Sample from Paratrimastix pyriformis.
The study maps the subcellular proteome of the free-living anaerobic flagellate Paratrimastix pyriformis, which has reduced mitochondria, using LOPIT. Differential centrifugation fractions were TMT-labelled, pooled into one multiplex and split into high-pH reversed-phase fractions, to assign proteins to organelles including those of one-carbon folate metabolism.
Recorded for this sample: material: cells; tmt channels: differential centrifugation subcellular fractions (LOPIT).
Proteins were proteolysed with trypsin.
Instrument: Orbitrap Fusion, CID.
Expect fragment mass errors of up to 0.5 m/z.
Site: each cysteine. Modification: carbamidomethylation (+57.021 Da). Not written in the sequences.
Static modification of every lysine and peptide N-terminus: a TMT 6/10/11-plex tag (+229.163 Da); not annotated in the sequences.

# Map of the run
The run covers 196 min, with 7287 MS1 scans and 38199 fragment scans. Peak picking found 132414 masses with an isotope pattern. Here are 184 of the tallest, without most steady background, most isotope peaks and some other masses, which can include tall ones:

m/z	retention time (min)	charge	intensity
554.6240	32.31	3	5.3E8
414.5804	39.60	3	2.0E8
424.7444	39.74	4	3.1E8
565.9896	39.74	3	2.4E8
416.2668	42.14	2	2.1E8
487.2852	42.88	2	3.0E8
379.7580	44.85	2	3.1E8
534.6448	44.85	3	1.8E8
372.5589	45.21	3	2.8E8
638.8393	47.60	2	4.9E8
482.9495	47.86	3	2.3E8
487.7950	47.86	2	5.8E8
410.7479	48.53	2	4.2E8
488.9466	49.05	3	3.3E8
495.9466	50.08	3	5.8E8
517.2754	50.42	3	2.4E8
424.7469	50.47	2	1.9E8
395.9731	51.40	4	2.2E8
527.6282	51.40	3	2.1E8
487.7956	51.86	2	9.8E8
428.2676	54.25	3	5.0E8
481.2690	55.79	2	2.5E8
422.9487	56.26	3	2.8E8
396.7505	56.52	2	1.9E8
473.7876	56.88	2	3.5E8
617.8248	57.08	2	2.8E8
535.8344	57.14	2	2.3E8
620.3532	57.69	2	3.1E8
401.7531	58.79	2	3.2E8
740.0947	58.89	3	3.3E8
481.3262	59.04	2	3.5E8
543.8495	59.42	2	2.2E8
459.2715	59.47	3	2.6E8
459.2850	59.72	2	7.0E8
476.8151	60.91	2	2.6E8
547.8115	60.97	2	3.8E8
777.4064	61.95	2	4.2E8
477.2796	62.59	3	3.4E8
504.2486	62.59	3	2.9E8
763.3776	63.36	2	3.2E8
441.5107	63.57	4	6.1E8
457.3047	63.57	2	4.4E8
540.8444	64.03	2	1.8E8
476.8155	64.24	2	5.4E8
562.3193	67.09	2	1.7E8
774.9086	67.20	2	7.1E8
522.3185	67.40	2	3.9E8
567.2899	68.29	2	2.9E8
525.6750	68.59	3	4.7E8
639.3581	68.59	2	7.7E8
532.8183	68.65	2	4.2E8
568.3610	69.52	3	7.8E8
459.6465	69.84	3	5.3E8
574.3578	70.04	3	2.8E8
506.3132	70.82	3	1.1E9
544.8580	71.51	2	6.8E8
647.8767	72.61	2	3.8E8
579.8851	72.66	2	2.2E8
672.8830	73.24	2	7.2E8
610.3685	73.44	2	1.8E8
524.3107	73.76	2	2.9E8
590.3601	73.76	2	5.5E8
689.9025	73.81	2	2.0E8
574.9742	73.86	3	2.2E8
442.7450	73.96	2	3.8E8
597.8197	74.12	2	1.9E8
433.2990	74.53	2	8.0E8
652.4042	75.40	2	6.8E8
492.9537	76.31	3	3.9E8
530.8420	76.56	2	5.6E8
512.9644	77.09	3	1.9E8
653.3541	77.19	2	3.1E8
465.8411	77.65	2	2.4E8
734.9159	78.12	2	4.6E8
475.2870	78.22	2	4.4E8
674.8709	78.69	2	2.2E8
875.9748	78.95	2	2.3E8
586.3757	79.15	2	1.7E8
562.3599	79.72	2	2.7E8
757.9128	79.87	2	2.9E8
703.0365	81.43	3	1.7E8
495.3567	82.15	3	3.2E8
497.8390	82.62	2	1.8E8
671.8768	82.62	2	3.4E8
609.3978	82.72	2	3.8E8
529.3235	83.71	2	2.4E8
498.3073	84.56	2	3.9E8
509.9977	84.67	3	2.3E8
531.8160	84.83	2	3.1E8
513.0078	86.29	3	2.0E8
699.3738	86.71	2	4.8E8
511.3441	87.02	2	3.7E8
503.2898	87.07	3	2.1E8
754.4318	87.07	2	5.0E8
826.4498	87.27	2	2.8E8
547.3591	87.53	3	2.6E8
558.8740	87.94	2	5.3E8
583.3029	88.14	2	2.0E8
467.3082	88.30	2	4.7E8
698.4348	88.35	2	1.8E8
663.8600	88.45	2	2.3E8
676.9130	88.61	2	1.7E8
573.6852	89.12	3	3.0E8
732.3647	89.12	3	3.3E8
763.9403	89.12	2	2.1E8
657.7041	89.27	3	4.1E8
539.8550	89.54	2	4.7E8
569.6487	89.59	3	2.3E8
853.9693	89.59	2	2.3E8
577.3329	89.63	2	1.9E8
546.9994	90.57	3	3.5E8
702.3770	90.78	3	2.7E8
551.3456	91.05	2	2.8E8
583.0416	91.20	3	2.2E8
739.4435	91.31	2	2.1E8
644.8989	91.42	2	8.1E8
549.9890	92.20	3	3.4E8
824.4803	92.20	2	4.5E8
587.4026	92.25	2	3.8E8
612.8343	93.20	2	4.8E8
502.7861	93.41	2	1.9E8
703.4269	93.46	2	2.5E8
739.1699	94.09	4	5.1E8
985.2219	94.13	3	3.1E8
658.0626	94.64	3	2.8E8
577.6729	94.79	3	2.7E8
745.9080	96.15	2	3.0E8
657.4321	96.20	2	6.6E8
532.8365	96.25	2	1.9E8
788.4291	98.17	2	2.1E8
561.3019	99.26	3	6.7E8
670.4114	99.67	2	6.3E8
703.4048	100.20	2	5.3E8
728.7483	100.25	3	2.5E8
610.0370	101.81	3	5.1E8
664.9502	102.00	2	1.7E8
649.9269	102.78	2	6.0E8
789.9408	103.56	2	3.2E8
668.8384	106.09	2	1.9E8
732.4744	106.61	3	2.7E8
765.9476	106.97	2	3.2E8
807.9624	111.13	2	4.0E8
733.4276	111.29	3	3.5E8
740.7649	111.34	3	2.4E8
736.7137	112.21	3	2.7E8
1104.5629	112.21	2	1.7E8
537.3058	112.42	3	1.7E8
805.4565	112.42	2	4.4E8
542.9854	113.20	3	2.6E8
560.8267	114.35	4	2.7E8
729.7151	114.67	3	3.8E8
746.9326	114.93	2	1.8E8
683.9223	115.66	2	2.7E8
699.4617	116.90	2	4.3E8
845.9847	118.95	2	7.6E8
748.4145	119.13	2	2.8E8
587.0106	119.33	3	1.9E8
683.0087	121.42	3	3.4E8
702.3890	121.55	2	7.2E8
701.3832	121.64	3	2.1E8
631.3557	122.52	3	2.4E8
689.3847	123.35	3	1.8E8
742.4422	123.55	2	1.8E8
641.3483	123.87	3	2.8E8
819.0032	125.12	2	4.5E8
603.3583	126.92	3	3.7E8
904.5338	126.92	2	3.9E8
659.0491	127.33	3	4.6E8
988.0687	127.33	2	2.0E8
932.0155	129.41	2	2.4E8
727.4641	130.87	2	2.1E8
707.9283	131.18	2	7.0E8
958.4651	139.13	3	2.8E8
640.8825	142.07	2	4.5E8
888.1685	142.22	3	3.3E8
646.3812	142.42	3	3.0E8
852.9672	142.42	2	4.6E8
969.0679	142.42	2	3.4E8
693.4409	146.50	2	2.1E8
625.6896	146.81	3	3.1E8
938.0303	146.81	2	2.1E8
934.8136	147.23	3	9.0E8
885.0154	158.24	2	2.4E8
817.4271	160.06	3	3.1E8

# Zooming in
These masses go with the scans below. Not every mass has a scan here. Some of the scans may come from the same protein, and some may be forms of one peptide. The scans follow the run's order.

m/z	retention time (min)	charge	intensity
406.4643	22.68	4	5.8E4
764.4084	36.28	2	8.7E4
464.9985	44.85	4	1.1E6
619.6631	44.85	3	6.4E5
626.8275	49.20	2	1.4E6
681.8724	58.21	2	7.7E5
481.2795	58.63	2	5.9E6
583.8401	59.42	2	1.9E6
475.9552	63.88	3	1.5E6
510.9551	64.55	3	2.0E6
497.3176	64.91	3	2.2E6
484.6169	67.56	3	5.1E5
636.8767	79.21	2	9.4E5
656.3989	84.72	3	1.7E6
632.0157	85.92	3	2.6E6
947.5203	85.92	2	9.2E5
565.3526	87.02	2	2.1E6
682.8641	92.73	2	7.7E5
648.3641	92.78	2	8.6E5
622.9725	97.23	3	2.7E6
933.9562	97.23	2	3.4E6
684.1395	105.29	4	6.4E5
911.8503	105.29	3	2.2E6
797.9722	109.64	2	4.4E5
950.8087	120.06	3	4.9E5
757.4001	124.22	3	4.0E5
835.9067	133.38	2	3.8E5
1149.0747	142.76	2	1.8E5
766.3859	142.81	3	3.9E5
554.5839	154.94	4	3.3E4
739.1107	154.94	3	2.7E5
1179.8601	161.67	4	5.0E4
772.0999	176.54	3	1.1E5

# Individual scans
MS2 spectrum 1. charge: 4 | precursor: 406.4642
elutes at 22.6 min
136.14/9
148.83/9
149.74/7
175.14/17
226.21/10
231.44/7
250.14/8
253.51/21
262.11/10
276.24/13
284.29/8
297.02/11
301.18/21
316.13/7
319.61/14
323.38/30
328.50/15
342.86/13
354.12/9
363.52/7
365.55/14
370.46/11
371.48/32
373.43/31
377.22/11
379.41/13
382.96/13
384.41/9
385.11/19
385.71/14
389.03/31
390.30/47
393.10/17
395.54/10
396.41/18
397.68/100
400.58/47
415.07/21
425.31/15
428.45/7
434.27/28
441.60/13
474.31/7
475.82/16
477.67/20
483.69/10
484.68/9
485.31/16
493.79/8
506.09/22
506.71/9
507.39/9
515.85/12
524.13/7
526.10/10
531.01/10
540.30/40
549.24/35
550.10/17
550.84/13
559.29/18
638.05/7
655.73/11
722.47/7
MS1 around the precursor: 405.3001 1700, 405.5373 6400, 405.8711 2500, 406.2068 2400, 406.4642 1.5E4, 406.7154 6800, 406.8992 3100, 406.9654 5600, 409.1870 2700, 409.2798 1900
Ranking: {"APQETHHSPPHR": "80%"}
From: Uncharacterized protein (PAPYR_4075, A0ABQ8UR23), if the peptide is right
Identified fragments:
m/z 175.14: y1
m/z 506.09: y4
m/z 434.27: y7^2
m/z 549.24: y9^2
m/z 301.18: b1
m/z 515.85: b7^2
m/z 559.29: b8^2
m/z 373.43: b8^3

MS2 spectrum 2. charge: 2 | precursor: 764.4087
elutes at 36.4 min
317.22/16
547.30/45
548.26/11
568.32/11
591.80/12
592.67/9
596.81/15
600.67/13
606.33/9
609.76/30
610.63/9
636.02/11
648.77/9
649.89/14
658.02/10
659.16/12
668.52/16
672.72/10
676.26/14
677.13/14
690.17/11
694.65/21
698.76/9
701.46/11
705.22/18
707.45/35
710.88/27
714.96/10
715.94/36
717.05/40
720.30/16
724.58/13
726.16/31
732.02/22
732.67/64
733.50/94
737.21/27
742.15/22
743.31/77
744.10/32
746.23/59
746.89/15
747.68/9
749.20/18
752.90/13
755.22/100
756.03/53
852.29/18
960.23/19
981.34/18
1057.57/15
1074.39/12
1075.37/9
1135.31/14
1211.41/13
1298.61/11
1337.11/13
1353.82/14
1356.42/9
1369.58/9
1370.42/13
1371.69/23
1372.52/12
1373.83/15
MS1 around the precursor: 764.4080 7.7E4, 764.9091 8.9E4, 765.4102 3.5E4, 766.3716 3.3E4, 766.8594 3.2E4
Ranking: {"SHNNGLEATTVR": "99%"}
From: Xanthine and CO dehydrogenases maturation factor (PAPYR_7998, A0ABQ8UF04)
Identified fragments:
m/z 547.30: y5
m/z 676.26: y6
m/z 960.23: y9
m/z 1074.39: y10
m/z 1211.41: y11
m/z 606.33: y11^2
m/z 317.22: b1
m/z 568.32: b3
m/z 852.29: b6
m/z 981.34: b7
m/z 659.16: y6-17
m/z 1135.31: b9-18
m/z 755.22: precursor-18^2
m/z 548.26: y5 13C
m/z 1075.37: y10 13C

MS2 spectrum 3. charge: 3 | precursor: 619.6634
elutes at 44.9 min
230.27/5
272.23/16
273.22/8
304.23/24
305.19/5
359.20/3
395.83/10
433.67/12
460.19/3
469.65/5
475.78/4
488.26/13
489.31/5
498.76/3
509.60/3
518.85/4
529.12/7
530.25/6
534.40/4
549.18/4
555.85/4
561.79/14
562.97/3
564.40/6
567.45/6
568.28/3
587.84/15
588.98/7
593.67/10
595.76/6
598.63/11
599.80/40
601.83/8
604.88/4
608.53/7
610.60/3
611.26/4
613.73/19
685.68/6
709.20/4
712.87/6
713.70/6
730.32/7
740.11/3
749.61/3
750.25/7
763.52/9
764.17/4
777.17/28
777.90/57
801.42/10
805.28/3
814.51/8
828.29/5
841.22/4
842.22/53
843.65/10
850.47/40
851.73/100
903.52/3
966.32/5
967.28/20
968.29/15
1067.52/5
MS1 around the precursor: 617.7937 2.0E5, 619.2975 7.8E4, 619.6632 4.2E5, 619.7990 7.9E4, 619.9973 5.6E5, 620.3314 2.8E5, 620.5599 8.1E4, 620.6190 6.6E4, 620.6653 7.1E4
Ranking: {"EEELAHEKEER": "99%"}
From: Serine/arginine repetitive matrix protein 2 (PAPYR_6153, A0ABQ8UJS0)
Identified fragments:
m/z 304.23: y2
m/z 395.83: y4^2
m/z 564.40: y7^2
m/z 359.20: b1
m/z 488.26: b2
m/z 730.32: b4
m/z 801.42: b5
m/z 1067.52: b7
m/z 534.40: b7^2
m/z 712.87: b8^2
m/z 777.90: b9^2
m/z 842.22: b10^2
m/z 561.79: b10^3
m/z 613.73: precursor-18^3
m/z 489.31: b2 13C

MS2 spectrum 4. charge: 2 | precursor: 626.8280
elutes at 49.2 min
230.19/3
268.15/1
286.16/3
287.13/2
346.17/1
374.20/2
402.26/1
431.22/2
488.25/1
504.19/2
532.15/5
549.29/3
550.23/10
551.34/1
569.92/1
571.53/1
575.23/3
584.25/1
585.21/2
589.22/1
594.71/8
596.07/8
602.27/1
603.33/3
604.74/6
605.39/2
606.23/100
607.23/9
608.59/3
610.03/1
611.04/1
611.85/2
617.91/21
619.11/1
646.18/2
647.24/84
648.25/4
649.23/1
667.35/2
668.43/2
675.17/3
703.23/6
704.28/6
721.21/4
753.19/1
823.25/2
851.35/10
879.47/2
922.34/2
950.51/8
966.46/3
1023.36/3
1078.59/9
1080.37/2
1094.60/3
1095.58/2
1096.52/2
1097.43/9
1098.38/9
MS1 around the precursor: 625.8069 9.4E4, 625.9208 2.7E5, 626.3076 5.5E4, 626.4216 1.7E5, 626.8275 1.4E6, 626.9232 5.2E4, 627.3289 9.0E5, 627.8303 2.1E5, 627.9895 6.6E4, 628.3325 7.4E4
Ranking: {"GSGTN(+0.98)GFVQR": "98%"}
From: Serine/arginine repetitive matrix protein 2 (PAPYR_6153, A0ABQ8UJS0)
Identified fragments:
m/z 549.29: y4
m/z 606.23: y5
m/z 721.21: y6
m/z 966.46: y9
m/z 374.20: b2
m/z 647.24: b5
m/z 851.35: b7
m/z 950.51: b8
m/z 1078.59: b9
m/z 286.16: y2-17
m/z 703.23: y6-18
m/z 617.91: precursor-18^2
m/z 607.23: y5 13C
m/z 648.25: b5 13C

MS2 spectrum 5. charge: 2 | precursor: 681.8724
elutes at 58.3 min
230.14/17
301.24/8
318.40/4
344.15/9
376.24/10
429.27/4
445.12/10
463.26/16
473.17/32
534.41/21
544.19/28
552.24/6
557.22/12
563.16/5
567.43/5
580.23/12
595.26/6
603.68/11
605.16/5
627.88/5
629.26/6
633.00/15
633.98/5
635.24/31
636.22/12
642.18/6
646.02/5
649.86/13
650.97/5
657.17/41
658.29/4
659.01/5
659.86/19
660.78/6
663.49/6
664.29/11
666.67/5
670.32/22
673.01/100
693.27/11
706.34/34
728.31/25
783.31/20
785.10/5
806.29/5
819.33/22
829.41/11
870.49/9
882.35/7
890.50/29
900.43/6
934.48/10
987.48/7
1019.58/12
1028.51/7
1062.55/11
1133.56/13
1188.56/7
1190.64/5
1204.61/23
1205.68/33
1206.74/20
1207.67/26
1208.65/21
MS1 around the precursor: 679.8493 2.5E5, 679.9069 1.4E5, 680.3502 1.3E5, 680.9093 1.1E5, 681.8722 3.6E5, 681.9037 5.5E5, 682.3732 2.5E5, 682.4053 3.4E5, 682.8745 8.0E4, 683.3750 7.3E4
Ranking: {"AQQIISGTCR": "99%"}
From: Calpain-type cysteine protease ADL1 (PAPYR_1126, A0ABQ8V085)
Identified fragments:
m/z 580.23: y5
m/z 693.27: y6
m/z 806.29: y7
m/z 934.48: y8
m/z 1062.55: y9
m/z 301.24: b1
m/z 429.27: b2
m/z 557.22: b3
m/z 670.32: b4
m/z 783.31: b5
m/z 870.49: b6
m/z 1028.51: b8
m/z 1188.56: b9
m/z 563.16: y5-17
m/z 673.01: precursor-18^2

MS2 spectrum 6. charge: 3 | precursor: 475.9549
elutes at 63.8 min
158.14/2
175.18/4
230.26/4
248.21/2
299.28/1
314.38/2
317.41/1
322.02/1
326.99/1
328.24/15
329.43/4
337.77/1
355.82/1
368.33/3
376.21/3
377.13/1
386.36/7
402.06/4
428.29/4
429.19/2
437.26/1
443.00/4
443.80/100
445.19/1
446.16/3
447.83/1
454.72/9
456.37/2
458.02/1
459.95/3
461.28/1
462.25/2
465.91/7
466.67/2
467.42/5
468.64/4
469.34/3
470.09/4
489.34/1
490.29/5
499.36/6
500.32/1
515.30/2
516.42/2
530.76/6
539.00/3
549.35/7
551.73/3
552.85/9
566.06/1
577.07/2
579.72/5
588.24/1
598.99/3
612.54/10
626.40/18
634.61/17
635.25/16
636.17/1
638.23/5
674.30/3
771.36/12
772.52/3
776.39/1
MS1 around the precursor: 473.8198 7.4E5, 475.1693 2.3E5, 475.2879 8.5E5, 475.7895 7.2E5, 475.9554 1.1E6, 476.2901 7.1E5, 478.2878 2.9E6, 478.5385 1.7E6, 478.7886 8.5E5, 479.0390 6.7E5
Ranking: {"VVARPPSPAFR": "99%"}
From: Uncharacterized protein (PAPYR_4075, A0ABQ8UR23)
Identified fragments:
m/z 175.18: y1
m/z 490.29: y4
m/z 674.30: y6
m/z 771.36: y7
m/z 386.36: y7^2
m/z 549.35: y10^2
m/z 428.29: b2
m/z 499.36: b3
m/z 328.24: b4^2
m/z 552.85: b9^2
m/z 626.40: b10^2
m/z 376.21: y3-17
m/z 500.32: b3 13C
m/z 772.52: y7 13C

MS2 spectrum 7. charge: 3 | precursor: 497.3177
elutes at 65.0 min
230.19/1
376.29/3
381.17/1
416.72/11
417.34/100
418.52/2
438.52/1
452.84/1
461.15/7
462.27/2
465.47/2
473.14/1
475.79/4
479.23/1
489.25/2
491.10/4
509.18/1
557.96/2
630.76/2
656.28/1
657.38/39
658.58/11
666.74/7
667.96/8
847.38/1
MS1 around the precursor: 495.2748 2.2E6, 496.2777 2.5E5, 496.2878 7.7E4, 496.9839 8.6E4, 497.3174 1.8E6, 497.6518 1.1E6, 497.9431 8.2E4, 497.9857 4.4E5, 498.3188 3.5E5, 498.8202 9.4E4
Ranking: {"MKDPAIK": "50%", "MKDPALK": "15%"}
From: Calpain-type cysteine protease ADL1 (PAPYR_1126, A0ABQ8V085), if the peptide is right
Identified fragments (top candidate):
m/z 376.29: y1
m/z 657.38: y4
m/z 417.34: b3^2
m/z 557.96: b6^2
m/z 658.58: y4 13C

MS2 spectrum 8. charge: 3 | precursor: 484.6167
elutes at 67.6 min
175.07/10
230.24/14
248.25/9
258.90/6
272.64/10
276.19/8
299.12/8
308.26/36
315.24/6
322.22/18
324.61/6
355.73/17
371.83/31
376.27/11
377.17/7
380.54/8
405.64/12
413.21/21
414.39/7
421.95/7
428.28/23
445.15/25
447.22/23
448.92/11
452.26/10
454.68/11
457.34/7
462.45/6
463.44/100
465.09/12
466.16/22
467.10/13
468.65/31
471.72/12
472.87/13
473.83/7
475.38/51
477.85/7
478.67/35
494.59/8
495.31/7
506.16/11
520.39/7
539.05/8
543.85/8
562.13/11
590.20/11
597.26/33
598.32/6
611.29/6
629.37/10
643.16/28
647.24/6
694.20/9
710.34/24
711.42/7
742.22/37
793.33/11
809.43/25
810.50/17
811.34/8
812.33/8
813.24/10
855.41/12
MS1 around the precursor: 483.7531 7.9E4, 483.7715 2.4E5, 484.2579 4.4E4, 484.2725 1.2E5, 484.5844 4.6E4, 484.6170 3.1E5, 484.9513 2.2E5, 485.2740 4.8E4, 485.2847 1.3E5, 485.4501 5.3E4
Ranking: {"GCPVVILAHTR": "99%"}
From: UDENN FLCN/SMCR8-type domain-containing protein (PAPYR_2929, A0ABQ8UQH8)
Identified fragments:
m/z 175.07: y1
m/z 276.19: y2
m/z 413.21: y3
m/z 597.26: y5
m/z 299.12: y5^2
m/z 710.34: y6
m/z 355.73: y6^2
m/z 809.43: y7
m/z 405.64: y7^2
m/z 454.68: y8^2
m/z 447.22: b2
m/z 643.16: b4
m/z 742.22: b5
m/z 371.83: b5^2
m/z 855.41: b6
m/z 428.28: b6^2
m/z 520.39: b8^2
m/z 466.16: y4-18
m/z 478.67: precursor-18^3
m/z 414.39: y3 13C
m/z 598.32: y5 13C
m/z 711.42: y6 13C

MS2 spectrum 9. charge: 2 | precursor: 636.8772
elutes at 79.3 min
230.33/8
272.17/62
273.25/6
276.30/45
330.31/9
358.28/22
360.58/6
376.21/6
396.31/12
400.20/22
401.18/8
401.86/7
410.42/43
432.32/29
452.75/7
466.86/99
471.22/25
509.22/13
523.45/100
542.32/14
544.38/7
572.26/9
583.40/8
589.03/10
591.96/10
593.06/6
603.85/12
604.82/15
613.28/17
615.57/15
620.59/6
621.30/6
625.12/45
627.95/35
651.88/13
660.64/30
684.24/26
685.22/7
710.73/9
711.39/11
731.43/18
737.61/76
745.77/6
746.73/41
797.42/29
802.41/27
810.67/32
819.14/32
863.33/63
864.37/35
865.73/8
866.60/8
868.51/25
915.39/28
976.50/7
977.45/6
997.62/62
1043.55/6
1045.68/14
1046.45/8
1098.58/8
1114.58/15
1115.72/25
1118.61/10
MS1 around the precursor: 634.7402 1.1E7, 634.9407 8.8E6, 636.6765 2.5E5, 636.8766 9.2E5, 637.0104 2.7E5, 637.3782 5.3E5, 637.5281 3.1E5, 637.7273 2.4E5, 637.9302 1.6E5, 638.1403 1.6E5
Ranking: {"QLAAALAETR": "99%"}
From: Calpain-type cysteine protease ADL1 (PAPYR_1126, A0ABQ8V085)
Identified fragments:
m/z 276.30: y2
m/z 731.43: y7
m/z 802.41: y8
m/z 401.86: y8^2
m/z 915.39: y9
m/z 358.28: b1
m/z 471.22: b2
m/z 542.32: b3
m/z 613.28: b4
m/z 684.24: b5
m/z 797.42: b6
m/z 868.51: b7
m/z 997.62: b8
m/z 1098.58: b9
m/z 572.26: y5-17
m/z 330.31: a1
m/z 627.95: precursor-18^2
m/z 685.22: b5 13C

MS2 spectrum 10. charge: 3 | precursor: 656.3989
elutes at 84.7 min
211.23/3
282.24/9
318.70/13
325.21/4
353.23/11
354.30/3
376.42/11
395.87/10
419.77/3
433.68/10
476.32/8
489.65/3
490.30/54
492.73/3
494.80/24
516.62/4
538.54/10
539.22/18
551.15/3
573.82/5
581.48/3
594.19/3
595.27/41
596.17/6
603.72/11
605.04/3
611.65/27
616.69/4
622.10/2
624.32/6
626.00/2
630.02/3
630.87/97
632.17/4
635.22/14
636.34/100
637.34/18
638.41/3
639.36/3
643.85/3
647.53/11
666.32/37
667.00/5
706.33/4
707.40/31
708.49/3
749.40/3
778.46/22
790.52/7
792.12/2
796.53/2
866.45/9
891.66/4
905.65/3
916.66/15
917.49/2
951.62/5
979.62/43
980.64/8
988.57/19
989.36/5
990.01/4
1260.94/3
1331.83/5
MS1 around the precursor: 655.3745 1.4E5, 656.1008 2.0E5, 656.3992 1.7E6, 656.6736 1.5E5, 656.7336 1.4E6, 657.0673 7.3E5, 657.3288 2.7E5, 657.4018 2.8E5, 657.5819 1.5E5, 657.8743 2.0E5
Ranking: {"RPGAPSAIPLAAPYK": "99%"}
From: Uncharacterized protein (PAPYR_4075, A0ABQ8UR23)
Identified fragments:
m/z 376.42: y1
m/z 539.22: y2
m/z 636.34: y3
m/z 318.70: y3^2
m/z 707.40: y4
m/z 778.46: y5
m/z 891.66: y6
m/z 988.57: y7
m/z 494.80: y7^2
m/z 866.45: b7
m/z 433.68: b7^2
m/z 979.62: b8
m/z 490.30: b8^2
m/z 595.27: b10^2
m/z 1331.83: b12
m/z 666.32: b12^2
m/z 796.53: b14^2
m/z 630.87: b11^2 or y10^2
m/z 637.34: y3 13C
m/z 980.64: b8 13C

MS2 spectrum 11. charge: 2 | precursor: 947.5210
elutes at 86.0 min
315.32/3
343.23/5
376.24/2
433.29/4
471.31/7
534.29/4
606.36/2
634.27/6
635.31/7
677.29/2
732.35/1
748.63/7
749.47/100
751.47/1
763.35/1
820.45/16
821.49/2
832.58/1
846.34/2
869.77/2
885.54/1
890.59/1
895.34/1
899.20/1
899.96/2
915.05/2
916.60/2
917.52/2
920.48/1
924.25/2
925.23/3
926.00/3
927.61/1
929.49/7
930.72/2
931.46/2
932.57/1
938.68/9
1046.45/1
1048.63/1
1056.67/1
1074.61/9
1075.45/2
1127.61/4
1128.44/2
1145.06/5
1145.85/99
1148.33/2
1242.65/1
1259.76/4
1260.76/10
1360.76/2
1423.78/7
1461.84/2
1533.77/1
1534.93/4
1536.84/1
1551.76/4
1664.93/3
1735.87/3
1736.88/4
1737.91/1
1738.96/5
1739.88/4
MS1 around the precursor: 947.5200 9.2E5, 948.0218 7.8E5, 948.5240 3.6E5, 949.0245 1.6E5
Ranking: {"LQYDPVEGQTTGK": "99%"}
From: Intraflagellar transport protein (PAPYR_2273, A0ABQ8URT2)
Identified fragments:
m/z 433.29: y2
m/z 534.29: y3
m/z 635.31: y4
m/z 820.45: y6
m/z 1145.85: y9
m/z 1260.76: y10
m/z 1423.78: y11
m/z 1551.76: y12
m/z 343.23: b1
m/z 471.31: b2
m/z 634.27: b3
m/z 749.47: b4
m/z 1074.61: b7
m/z 1259.76: b9
m/z 931.46: y7-18
m/z 1127.61: y9-18
m/z 1534.93: y12-17
m/z 315.32: a1
m/z 917.52: a6
m/z 938.68: precursor-18^2
m/z 821.49: y6 13C
m/z 1075.45: b7 13C
m/z 1128.44: y9-18 13C

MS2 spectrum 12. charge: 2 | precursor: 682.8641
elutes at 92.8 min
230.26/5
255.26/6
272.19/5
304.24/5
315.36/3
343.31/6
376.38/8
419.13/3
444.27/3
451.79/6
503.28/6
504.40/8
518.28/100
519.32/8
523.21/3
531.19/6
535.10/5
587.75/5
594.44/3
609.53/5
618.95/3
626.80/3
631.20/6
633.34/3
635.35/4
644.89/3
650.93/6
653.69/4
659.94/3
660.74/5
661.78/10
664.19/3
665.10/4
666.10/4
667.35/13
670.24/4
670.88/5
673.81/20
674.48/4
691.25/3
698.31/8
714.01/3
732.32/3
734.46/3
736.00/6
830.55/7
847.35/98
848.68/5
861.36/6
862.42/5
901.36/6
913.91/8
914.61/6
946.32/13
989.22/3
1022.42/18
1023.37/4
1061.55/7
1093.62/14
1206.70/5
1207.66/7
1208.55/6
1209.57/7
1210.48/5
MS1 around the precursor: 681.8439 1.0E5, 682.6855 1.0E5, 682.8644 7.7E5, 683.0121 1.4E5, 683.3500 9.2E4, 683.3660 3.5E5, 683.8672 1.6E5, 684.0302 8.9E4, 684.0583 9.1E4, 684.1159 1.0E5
Ranking: {"LCGATDVFPR": "99%"}
From: UDENN FLCN/SMCR8-type domain-containing protein (PAPYR_2929, A0ABQ8UQH8)
Identified fragments:
m/z 272.19: y2
m/z 419.13: y3
m/z 518.28: y4
m/z 633.34: y5
m/z 734.46: y6
m/z 1022.42: y9
m/z 343.31: b1
m/z 503.28: b2
m/z 631.20: b4
m/z 732.32: b5
m/z 847.35: b6
m/z 946.32: b7
m/z 1093.62: b8
m/z 673.81: precursor-18^2
m/z 519.32: y4 13C
m/z 1023.37: y9 13C

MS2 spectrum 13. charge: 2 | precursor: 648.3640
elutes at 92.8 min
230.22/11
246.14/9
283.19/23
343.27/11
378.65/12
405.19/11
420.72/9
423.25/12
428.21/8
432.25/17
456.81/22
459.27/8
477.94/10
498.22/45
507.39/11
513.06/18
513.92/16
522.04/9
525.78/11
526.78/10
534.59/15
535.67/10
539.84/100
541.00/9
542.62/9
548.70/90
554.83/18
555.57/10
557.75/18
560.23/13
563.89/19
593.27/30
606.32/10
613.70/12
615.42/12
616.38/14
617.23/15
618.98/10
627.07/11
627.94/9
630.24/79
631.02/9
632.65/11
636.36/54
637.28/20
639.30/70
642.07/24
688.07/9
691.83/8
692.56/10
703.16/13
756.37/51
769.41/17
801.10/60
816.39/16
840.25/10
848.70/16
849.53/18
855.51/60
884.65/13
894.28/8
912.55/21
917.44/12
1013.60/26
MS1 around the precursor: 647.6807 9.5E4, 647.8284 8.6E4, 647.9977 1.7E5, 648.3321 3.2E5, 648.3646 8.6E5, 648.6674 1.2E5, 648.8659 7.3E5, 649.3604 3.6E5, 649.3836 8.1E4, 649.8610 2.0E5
Ranking: {"HLLYVGTTY": "99%"}
From: ceramide glucosyltransferase (PAPYR_7177, A0ABQ8UHK1)
Identified fragments:
m/z 283.19: y2
m/z 703.16: y6
m/z 816.39: y7
m/z 593.27: b3
m/z 756.37: b4
m/z 855.51: b5
m/z 912.55: b6
m/z 1013.60: b7
m/z 639.30: precursor-18^2

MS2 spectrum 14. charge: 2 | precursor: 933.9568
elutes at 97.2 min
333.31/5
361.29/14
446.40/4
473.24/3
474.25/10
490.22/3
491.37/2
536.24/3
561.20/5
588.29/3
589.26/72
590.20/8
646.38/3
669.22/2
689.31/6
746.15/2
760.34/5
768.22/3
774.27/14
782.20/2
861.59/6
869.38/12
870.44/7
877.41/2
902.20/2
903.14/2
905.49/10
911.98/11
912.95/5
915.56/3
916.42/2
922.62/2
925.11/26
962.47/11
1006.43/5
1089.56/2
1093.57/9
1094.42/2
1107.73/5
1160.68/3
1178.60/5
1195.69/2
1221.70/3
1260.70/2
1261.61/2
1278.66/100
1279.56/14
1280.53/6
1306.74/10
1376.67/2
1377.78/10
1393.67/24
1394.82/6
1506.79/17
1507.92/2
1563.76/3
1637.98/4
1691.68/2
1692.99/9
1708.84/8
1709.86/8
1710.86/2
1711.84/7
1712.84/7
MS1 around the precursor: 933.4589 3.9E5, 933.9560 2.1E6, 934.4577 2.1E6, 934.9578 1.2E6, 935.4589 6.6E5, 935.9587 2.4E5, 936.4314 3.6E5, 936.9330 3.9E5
Ranking: {"MIDGQMTTAQAWER": "99%"}
From: ceramide glucosyltransferase (PAPYR_7177, A0ABQ8UHK1)
Identified fragments:
m/z 490.22: y3
m/z 689.31: y5
m/z 760.34: y6
m/z 861.59: y7
m/z 962.47: y8
m/z 1093.57: y9
m/z 1221.70: y10
m/z 1278.66: y11
m/z 1393.67: y12
m/z 1506.79: y13
m/z 361.29: b1
m/z 474.25: b2
m/z 589.26: b3
m/z 646.38: b4
m/z 774.27: b5
m/z 905.49: b6
m/z 1006.43: b7
m/z 1107.73: b8
m/z 1178.60: b9
m/z 1306.74: b10
m/z 1377.78: b11
m/z 1563.76: b12
m/z 1692.99: b13
m/z 1260.70: y11-18
m/z 1376.67: y12-17
m/z 1089.56: b8-18
m/z 1160.68: b9-18
m/z 333.31: a1
m/z 446.40: a2
m/z 925.11: precursor-18^2
m/z 590.20: b3 13C
m/z 1094.42: y9 13C
m/z 1279.56: y11 13C
m/z 1394.82: y12 13C
m/z 1507.92: y13 13C

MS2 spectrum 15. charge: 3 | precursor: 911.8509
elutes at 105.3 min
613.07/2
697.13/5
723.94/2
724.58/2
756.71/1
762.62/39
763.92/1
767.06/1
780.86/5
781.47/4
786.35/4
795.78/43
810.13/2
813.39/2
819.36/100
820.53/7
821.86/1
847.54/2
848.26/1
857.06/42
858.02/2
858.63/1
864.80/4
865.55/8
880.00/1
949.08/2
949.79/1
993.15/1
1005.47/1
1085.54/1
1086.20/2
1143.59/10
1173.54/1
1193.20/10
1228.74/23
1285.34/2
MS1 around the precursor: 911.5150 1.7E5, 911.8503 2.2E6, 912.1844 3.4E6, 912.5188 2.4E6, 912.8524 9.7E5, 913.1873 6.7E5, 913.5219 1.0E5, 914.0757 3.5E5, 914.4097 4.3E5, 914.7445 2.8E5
Ranking: {"RIEKPAAPAPAPAPASGEDVALF": "90%"}
From: EF-hand domain-containing protein (PAPYR_7501, A0ABQ8UCX7)
Identified fragments:
m/z 613.07: b7^2
m/z 697.13: b9^2
m/z 780.86: b11^2
m/z 949.08: b15^2
m/z 1143.59: b19^2
m/z 762.62: b19^3
m/z 795.78: b20^3
m/z 819.36: b21^3
m/z 857.06: b22^3

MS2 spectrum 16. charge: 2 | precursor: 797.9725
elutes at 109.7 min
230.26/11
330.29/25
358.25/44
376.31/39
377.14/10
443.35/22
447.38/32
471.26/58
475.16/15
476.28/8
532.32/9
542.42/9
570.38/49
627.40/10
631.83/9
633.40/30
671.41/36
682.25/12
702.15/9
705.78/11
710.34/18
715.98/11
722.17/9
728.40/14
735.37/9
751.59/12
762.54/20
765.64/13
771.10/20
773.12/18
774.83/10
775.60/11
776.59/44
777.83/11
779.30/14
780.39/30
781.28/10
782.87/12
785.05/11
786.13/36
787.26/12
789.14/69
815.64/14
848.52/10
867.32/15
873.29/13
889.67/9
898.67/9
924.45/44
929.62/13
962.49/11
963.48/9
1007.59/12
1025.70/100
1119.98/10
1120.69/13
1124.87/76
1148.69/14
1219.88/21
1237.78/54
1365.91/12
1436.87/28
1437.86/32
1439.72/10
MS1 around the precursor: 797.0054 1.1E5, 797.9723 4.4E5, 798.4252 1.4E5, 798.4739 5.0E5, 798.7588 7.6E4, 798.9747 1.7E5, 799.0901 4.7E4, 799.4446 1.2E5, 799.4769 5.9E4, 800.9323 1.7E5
Ranking: {"QIVTGSFWAK": "99%"}
From: Calpain-type cysteine protease ADL1 (PAPYR_1126, A0ABQ8V085)
Identified fragments:
m/z 376.31: y1
m/z 447.38: y2
m/z 633.40: y3
m/z 780.39: y4
m/z 867.32: y5
m/z 924.45: y6
m/z 1025.70: y7
m/z 1124.87: y8
m/z 1237.78: y9
m/z 358.25: b1
m/z 471.26: b2
m/z 570.38: b3
m/z 671.41: b4
m/z 728.40: b5
m/z 815.64: b6
m/z 962.49: b7
m/z 1148.69: b8
m/z 762.54: y4-18
m/z 1007.59: y7-18
m/z 710.34: b5-18
m/z 330.29: a1
m/z 443.35: a2
m/z 542.42: a3
m/z 789.14: precursor-18^2
m/z 377.14: y1 13C
m/z 781.28: y4 13C

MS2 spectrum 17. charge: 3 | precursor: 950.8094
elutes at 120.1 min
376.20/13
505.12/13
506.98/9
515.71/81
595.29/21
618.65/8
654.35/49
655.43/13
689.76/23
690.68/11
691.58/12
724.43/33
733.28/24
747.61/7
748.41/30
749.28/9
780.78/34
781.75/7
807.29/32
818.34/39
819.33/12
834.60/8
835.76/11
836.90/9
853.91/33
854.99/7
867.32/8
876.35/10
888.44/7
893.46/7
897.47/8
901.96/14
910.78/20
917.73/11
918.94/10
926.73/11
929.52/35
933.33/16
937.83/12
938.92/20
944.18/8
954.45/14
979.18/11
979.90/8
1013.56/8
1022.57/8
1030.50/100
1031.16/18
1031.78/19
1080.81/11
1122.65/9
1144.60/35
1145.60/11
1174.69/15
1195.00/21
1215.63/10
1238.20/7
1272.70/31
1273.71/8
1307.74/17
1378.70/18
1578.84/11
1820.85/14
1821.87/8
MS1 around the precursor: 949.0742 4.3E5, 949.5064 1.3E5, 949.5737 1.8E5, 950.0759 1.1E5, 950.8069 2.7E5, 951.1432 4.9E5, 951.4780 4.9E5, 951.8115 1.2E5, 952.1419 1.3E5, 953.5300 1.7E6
Ranking: {"YSDPDFPANAASLGANPGQGWEK": "99%"}
From: Calpain-type cysteine protease ADL1 (PAPYR_1126, A0ABQ8V085)
Identified fragments:
m/z 376.20: y1
m/z 505.12: y2
m/z 691.58: y3
m/z 748.41: y4
m/z 876.35: y5
m/z 933.33: y6
m/z 1030.50: y7
m/z 515.71: y7^2
m/z 1144.60: y8
m/z 1215.63: y9
m/z 1272.70: y10
m/z 1022.57: y18^2
m/z 595.29: b3
m/z 807.29: b5
m/z 954.45: b6
m/z 1122.65: b8
m/z 1307.74: b10
m/z 654.35: b10^2
m/z 1378.70: b11
m/z 689.76: b11^2
m/z 733.28: b12^2
m/z 1578.84: b13
m/z 818.34: b14^2
m/z 853.91: b15^2
m/z 1820.85: b16
m/z 910.78: b16^2
m/z 1080.81: b20^2
m/z 1238.20: b22^2
m/z 724.43: b12-18^2
m/z 780.78: b13-18^2
m/z 901.96: b16-18^2
m/z 979.18: b18-18^2
m/z 1013.56: y7-17 or y18-18^2
m/z 749.28: y4 13C
m/z 1145.60: y8 13C
m/z 1273.71: y10 13C
m/z 1821.87: b16 13C

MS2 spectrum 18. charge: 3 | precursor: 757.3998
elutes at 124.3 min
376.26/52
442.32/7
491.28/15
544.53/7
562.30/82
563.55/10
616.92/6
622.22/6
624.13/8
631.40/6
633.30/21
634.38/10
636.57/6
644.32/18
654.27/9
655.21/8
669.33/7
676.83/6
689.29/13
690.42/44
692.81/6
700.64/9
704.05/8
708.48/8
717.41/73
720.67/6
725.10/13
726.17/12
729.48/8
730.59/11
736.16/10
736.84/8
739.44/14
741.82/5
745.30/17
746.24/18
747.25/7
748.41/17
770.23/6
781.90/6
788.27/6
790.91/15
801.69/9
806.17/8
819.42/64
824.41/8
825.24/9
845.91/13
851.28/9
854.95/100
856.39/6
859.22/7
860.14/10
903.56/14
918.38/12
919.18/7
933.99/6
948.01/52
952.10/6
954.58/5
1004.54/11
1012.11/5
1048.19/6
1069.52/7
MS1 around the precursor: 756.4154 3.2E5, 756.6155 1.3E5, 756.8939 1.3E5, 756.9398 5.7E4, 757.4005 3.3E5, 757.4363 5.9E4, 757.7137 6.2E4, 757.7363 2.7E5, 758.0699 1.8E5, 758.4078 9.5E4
Ranking: {"LVSTSWTTCSVEGAWK": "99%"}
From: Calpain-type cysteine protease ADL1 (PAPYR_1126, A0ABQ8V085)
Identified fragments:
m/z 376.26: y1
m/z 562.30: y2
m/z 690.42: y4
m/z 819.42: y5
m/z 918.38: y6
m/z 442.32: b2
m/z 717.41: b5
m/z 903.56: b6
m/z 1004.54: b7
m/z 676.83: b10^2
m/z 790.91: b12^2
m/z 854.95: b14^2
m/z 948.01: b15^2
m/z 781.90: b12-18^2
m/z 845.91: b14-18^2
m/z 633.30: y3 or b9^2

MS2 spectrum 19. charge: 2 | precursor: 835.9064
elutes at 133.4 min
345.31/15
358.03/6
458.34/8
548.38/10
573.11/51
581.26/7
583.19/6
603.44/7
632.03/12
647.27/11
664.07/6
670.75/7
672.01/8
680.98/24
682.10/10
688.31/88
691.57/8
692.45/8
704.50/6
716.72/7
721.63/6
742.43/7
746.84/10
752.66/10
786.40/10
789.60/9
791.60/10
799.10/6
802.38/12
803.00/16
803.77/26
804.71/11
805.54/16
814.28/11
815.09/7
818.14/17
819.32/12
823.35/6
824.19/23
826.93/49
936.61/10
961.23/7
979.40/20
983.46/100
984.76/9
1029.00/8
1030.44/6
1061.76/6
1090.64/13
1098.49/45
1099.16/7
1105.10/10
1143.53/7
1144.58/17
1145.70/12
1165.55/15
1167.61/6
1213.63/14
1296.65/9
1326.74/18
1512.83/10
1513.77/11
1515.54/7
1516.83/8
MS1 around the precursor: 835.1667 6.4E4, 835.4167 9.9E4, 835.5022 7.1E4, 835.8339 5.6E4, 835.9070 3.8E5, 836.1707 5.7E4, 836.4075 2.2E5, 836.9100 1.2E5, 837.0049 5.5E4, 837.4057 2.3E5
Ranking: {"DIDDGSFWMSLR": "99%"}
From: Calpain-type cysteine protease ADL1 (PAPYR_1126, A0ABQ8V085)
Identified fragments:
m/z 692.45: y5
m/z 983.46: y8
m/z 1098.49: y9
m/z 1213.63: y10
m/z 1326.74: y11
m/z 664.07: y11^2
m/z 345.31: b1
m/z 458.34: b2
m/z 573.11: b3
m/z 688.31: b4
m/z 979.40: b7
m/z 1165.55: b8
m/z 1296.65: b9
m/z 814.28: b6-18
m/z 826.93: precursor-18^2

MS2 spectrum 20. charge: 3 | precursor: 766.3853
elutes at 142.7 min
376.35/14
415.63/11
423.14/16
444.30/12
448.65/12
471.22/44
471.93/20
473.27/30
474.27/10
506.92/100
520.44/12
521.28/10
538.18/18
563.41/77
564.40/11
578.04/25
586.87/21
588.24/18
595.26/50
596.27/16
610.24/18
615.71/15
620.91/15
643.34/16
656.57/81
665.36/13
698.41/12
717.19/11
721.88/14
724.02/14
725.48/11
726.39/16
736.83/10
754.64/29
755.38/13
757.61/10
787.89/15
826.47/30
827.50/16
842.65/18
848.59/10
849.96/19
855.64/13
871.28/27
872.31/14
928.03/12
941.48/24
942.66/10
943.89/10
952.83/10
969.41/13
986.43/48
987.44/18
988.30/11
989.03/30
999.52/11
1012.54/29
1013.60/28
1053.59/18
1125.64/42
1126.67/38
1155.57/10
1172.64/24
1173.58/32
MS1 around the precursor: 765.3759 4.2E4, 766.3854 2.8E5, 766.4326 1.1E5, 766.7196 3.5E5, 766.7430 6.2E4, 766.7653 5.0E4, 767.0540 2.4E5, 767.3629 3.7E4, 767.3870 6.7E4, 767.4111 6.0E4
Ranking: {"QGVVDNVALWDFEGDTFR": "99%"}
From: UDENN FLCN/SMCR8-type domain-containing protein (PAPYR_2929, A0ABQ8UQH8)
Identified fragments:
m/z 423.14: y3
m/z 538.18: y4
m/z 595.26: y5
m/z 871.28: y7
m/z 986.43: y8
m/z 1172.64: y9
m/z 586.87: y9^2
m/z 643.34: y10^2
m/z 941.48: b7
m/z 471.22: b7^2
m/z 1012.54: b8
m/z 506.92: b8^2
m/z 1125.64: b9
m/z 563.41: b9^2
m/z 656.57: b10^2
m/z 787.89: b12^2
m/z 969.41: y8-17
m/z 596.27: y5 13C
m/z 872.31: y7 13C
m/z 942.66: b7 13C
m/z 987.44: y8 13C
m/z 1126.67: b9 13C

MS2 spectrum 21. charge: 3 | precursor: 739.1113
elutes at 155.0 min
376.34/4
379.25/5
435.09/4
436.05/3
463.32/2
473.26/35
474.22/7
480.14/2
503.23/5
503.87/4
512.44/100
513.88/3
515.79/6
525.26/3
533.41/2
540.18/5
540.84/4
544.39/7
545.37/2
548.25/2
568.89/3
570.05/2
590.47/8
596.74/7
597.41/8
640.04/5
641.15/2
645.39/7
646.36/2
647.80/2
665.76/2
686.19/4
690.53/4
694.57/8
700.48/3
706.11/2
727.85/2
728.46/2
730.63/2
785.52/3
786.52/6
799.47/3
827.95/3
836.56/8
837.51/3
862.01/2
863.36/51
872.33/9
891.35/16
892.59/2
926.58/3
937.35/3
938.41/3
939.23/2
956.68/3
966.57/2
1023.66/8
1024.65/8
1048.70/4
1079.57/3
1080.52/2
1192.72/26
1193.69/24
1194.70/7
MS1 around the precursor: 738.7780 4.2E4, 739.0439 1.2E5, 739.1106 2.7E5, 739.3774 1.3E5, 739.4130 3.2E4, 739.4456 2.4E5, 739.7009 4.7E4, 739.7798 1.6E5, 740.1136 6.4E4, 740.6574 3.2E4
Ranking: {"SFLEPYLLPPALTAPK": "95%"}
From: Uncharacterized protein (PAPYR_127, A0ABQ8UUX7)
Identified fragments:
m/z 376.34: y1
m/z 473.26: y2
m/z 544.39: y3
m/z 926.58: y7
m/z 1023.66: y8
m/z 512.44: y8^2
m/z 568.89: y9^2
m/z 966.57: b6
m/z 1079.57: b7
m/z 1192.72: b8
m/z 836.56: b13^2
m/z 872.33: b14^2
m/z 863.36: b14-18^2
m/z 474.22: y2 13C
m/z 545.37: y3 13C
m/z 1080.52: b7 13C
m/z 1193.69: b8 13C

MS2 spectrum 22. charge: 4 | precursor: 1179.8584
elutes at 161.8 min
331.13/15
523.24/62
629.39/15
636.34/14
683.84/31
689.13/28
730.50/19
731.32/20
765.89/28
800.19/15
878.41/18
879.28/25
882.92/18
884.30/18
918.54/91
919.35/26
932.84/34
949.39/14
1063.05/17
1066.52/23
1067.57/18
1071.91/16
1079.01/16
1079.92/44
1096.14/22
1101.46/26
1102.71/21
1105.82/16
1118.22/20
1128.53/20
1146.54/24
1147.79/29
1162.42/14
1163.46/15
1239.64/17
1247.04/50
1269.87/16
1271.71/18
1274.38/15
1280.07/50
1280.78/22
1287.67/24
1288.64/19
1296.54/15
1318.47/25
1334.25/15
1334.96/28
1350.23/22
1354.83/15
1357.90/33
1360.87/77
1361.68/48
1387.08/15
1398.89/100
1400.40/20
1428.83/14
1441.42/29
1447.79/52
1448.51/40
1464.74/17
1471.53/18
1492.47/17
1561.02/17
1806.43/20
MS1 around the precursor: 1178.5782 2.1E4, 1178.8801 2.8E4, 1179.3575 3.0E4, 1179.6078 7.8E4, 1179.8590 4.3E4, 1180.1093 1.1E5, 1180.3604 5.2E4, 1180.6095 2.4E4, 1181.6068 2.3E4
Ranking: {"RAGDLLHEAATPACAAPQEISAIGTLGDDSFDEQVLELFK as its M+2 isotope": "65%", "RAGDLLHEAATPACAAPQ(+0.98)EISAIGTLGDDSFDEQVLELFK as its M+1 isotope": "5%", "LGGQETIPGEPLPADQAEAACWREAAQLSGRPAVWQAMLRR": "5%"}
From: Xanthine and CO dehydrogenases maturation factor (PAPYR_7998, A0ABQ8UF04), if the peptide is right
Identified fragments (top candidate):
m/z 523.24: y2
m/z 636.34: y3
m/z 878.41: y5
m/z 1105.82: y7
m/z 629.39: b4
m/z 731.32: b12^2
m/z 882.92: b15^2
m/z 1247.04: b34^3
m/z 1280.07: b35^3

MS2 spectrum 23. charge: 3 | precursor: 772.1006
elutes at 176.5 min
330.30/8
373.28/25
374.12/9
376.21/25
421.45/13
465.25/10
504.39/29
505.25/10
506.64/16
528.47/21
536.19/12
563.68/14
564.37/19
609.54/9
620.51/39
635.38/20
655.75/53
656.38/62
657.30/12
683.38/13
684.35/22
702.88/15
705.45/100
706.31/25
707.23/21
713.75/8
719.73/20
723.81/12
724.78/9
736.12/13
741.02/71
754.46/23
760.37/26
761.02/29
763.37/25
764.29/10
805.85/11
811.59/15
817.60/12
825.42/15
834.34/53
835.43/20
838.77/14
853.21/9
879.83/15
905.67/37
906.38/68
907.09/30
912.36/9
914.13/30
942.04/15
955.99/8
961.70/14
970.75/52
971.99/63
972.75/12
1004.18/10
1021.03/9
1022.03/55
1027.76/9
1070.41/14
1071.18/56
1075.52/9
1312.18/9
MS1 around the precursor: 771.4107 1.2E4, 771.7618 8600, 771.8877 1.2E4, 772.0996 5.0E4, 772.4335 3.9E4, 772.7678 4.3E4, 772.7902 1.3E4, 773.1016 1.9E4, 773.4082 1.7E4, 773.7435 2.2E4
Ranking: {"LGGTTPGEIAIAVAAQMMVVR": "90%"}
From: Xanthine and CO dehydrogenases maturation factor (PAPYR_7998, A0ABQ8UF04)
Identified fragments:
m/z 373.28: y3
m/z 504.39: y4
m/z 635.38: y5
m/z 763.37: y6
m/z 834.34: y7
m/z 905.67: y8
m/z 1075.52: y10
m/z 620.51: b11^2
m/z 655.75: b12^2
m/z 705.45: b13^2
m/z 741.02: b14^2
m/z 906.38: b17^2
m/z 971.99: b18^2
m/z 1021.03: b19^2
m/z 374.12: y3 13C
m/z 505.25: y4 13C
m/z 764.29: y6 13C
m/z 835.43: y7 13C

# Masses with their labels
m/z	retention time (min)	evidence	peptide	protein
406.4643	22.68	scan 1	APQETHHSPPHR (uncertain)	Uncharacterized protein (A0ABQ8UR23), if the peptide is right
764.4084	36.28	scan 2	SHNNGLEATTVR	Xanthine and CO dehydrogenases maturation factor (A0ABQ8UF04)
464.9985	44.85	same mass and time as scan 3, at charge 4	EEELAHEKEER	Serine/arginine repetitive matrix protein 2 (A0ABQ8UJS0)
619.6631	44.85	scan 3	EEELAHEKEER	Serine/arginine repetitive matrix protein 2 (A0ABQ8UJS0)
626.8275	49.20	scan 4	GSGTN(+0.98)GFVQR	Serine/arginine repetitive matrix protein 2 (A0ABQ8UJS0)
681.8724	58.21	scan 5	AQQIISGTCR	Calpain-type cysteine protease ADL1 (A0ABQ8V085)
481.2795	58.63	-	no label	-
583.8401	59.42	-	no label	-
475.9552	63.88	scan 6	VVARPPSPAFR	Uncharacterized protein (A0ABQ8UR23)
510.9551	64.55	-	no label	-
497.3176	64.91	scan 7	MKDPAIK (only a guess)	Calpain-type cysteine protease ADL1 (A0ABQ8V085), if the peptide is right
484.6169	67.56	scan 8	GCPVVILAHTR	UDENN FLCN/SMCR8-type domain-containing protein (A0ABQ8UQH8)
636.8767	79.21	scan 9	QLAAALAETR	Calpain-type cysteine protease ADL1 (A0ABQ8V085)
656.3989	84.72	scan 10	RPGAPSAIPLAAPYK	Uncharacterized protein (A0ABQ8UR23)
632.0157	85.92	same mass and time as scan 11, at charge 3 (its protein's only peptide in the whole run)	LQYDPVEGQTTGK	Intraflagellar transport protein (A0ABQ8URT2) (rests on one peptide)
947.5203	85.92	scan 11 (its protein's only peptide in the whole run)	LQYDPVEGQTTGK	Intraflagellar transport protein (A0ABQ8URT2) (rests on one peptide)
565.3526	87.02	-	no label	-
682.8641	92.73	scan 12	LCGATDVFPR	UDENN FLCN/SMCR8-type domain-containing protein (A0ABQ8UQH8)
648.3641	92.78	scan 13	HLLYVGTTY	ceramide glucosyltransferase (A0ABQ8UHK1)
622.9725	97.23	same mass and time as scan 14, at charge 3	MIDGQMTTAQAWER	ceramide glucosyltransferase (A0ABQ8UHK1)
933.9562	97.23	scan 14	MIDGQMTTAQAWER	ceramide glucosyltransferase (A0ABQ8UHK1)
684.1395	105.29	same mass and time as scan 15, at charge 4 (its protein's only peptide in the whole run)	RIEKPAAPAPAPAPASGEDVALF	EF-hand domain-containing protein (A0ABQ8UCX7) (rests on one peptide)
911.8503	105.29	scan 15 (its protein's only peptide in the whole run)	RIEKPAAPAPAPAPASGEDVALF	EF-hand domain-containing protein (A0ABQ8UCX7) (rests on one peptide)
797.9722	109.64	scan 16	QIVTGSFWAK	Calpain-type cysteine protease ADL1 (A0ABQ8V085)
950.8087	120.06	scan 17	YSDPDFPANAASLGANPGQGWEK	Calpain-type cysteine protease ADL1 (A0ABQ8V085)
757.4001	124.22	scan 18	LVSTSWTTCSVEGAWK	Calpain-type cysteine protease ADL1 (A0ABQ8V085)
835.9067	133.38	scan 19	DIDDGSFWMSLR	Calpain-type cysteine protease ADL1 (A0ABQ8V085)
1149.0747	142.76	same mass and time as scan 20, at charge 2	QGVVDNVALWDFEGDTFR	UDENN FLCN/SMCR8-type domain-containing protein (A0ABQ8UQH8)
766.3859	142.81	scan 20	QGVVDNVALWDFEGDTFR	UDENN FLCN/SMCR8-type domain-containing protein (A0ABQ8UQH8)
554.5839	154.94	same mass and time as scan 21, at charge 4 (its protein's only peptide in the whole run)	SFLEPYLLPPALTAPK	Uncharacterized protein (A0ABQ8UUX7) (rests on one peptide)
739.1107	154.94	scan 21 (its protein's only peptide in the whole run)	SFLEPYLLPPALTAPK	Uncharacterized protein (A0ABQ8UUX7) (rests on one peptide)
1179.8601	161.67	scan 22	RAGDLLHEAATPACAAPQEISAIGTLGDDSFDEQVLELFK as its M+2 isotope (uncertain)	Xanthine and CO dehydrogenases maturation factor (A0ABQ8UF04), if the peptide is right
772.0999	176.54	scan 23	LGGTTPGEIAIAVAAQMMVVR	Xanthine and CO dehydrogenases maturation factor (A0ABQ8UF04)

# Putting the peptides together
- Scans 2 and 23: 2 peptides of Xanthine and CO dehydrogenases maturation factor (PAPYR_7998, A0ABQ8UF04). These scans cover residues 236-247 and 515-535 of its 557 residues. Scan 22 may belong here too.
- Scans 3 and 4: 2 peptides of Serine/arginine repetitive matrix protein 2 (PAPYR_6153, A0ABQ8UJS0). These scans cover residues 13-22 and 238-248 of its 335 residues.
- Scans 5, 9, 16, 17, 18 and 19: 6 peptides of Calpain-type cysteine protease ADL1 (PAPYR_1126, A0ABQ8V085). These scans cover residues 796-805, 1655-1677, 1836-1845, 1955-1966, 1980-1995 and 2061-2070 of its 2123 residues. Scan 7 may belong here too.
- Scans 6 and 10: 2 peptides of Uncharacterized protein (PAPYR_4075, A0ABQ8UR23). These scans cover residues 190-204 and 492-502 of its 777 residues. Scan 1 may belong here too.
- Scans 8, 12 and 20: 3 peptides of UDENN FLCN/SMCR8-type domain-containing protein (PAPYR_2929, A0ABQ8UQH8). These scans cover residues 378-387, 751-761 and 816-833 of its 1043 residues.
- Scans 13 and 14: 2 peptides of ceramide glucosyltransferase (PAPYR_7177, A0ABQ8UHK1). These scans cover residues 259-272 and 275-283 of its 541 residues.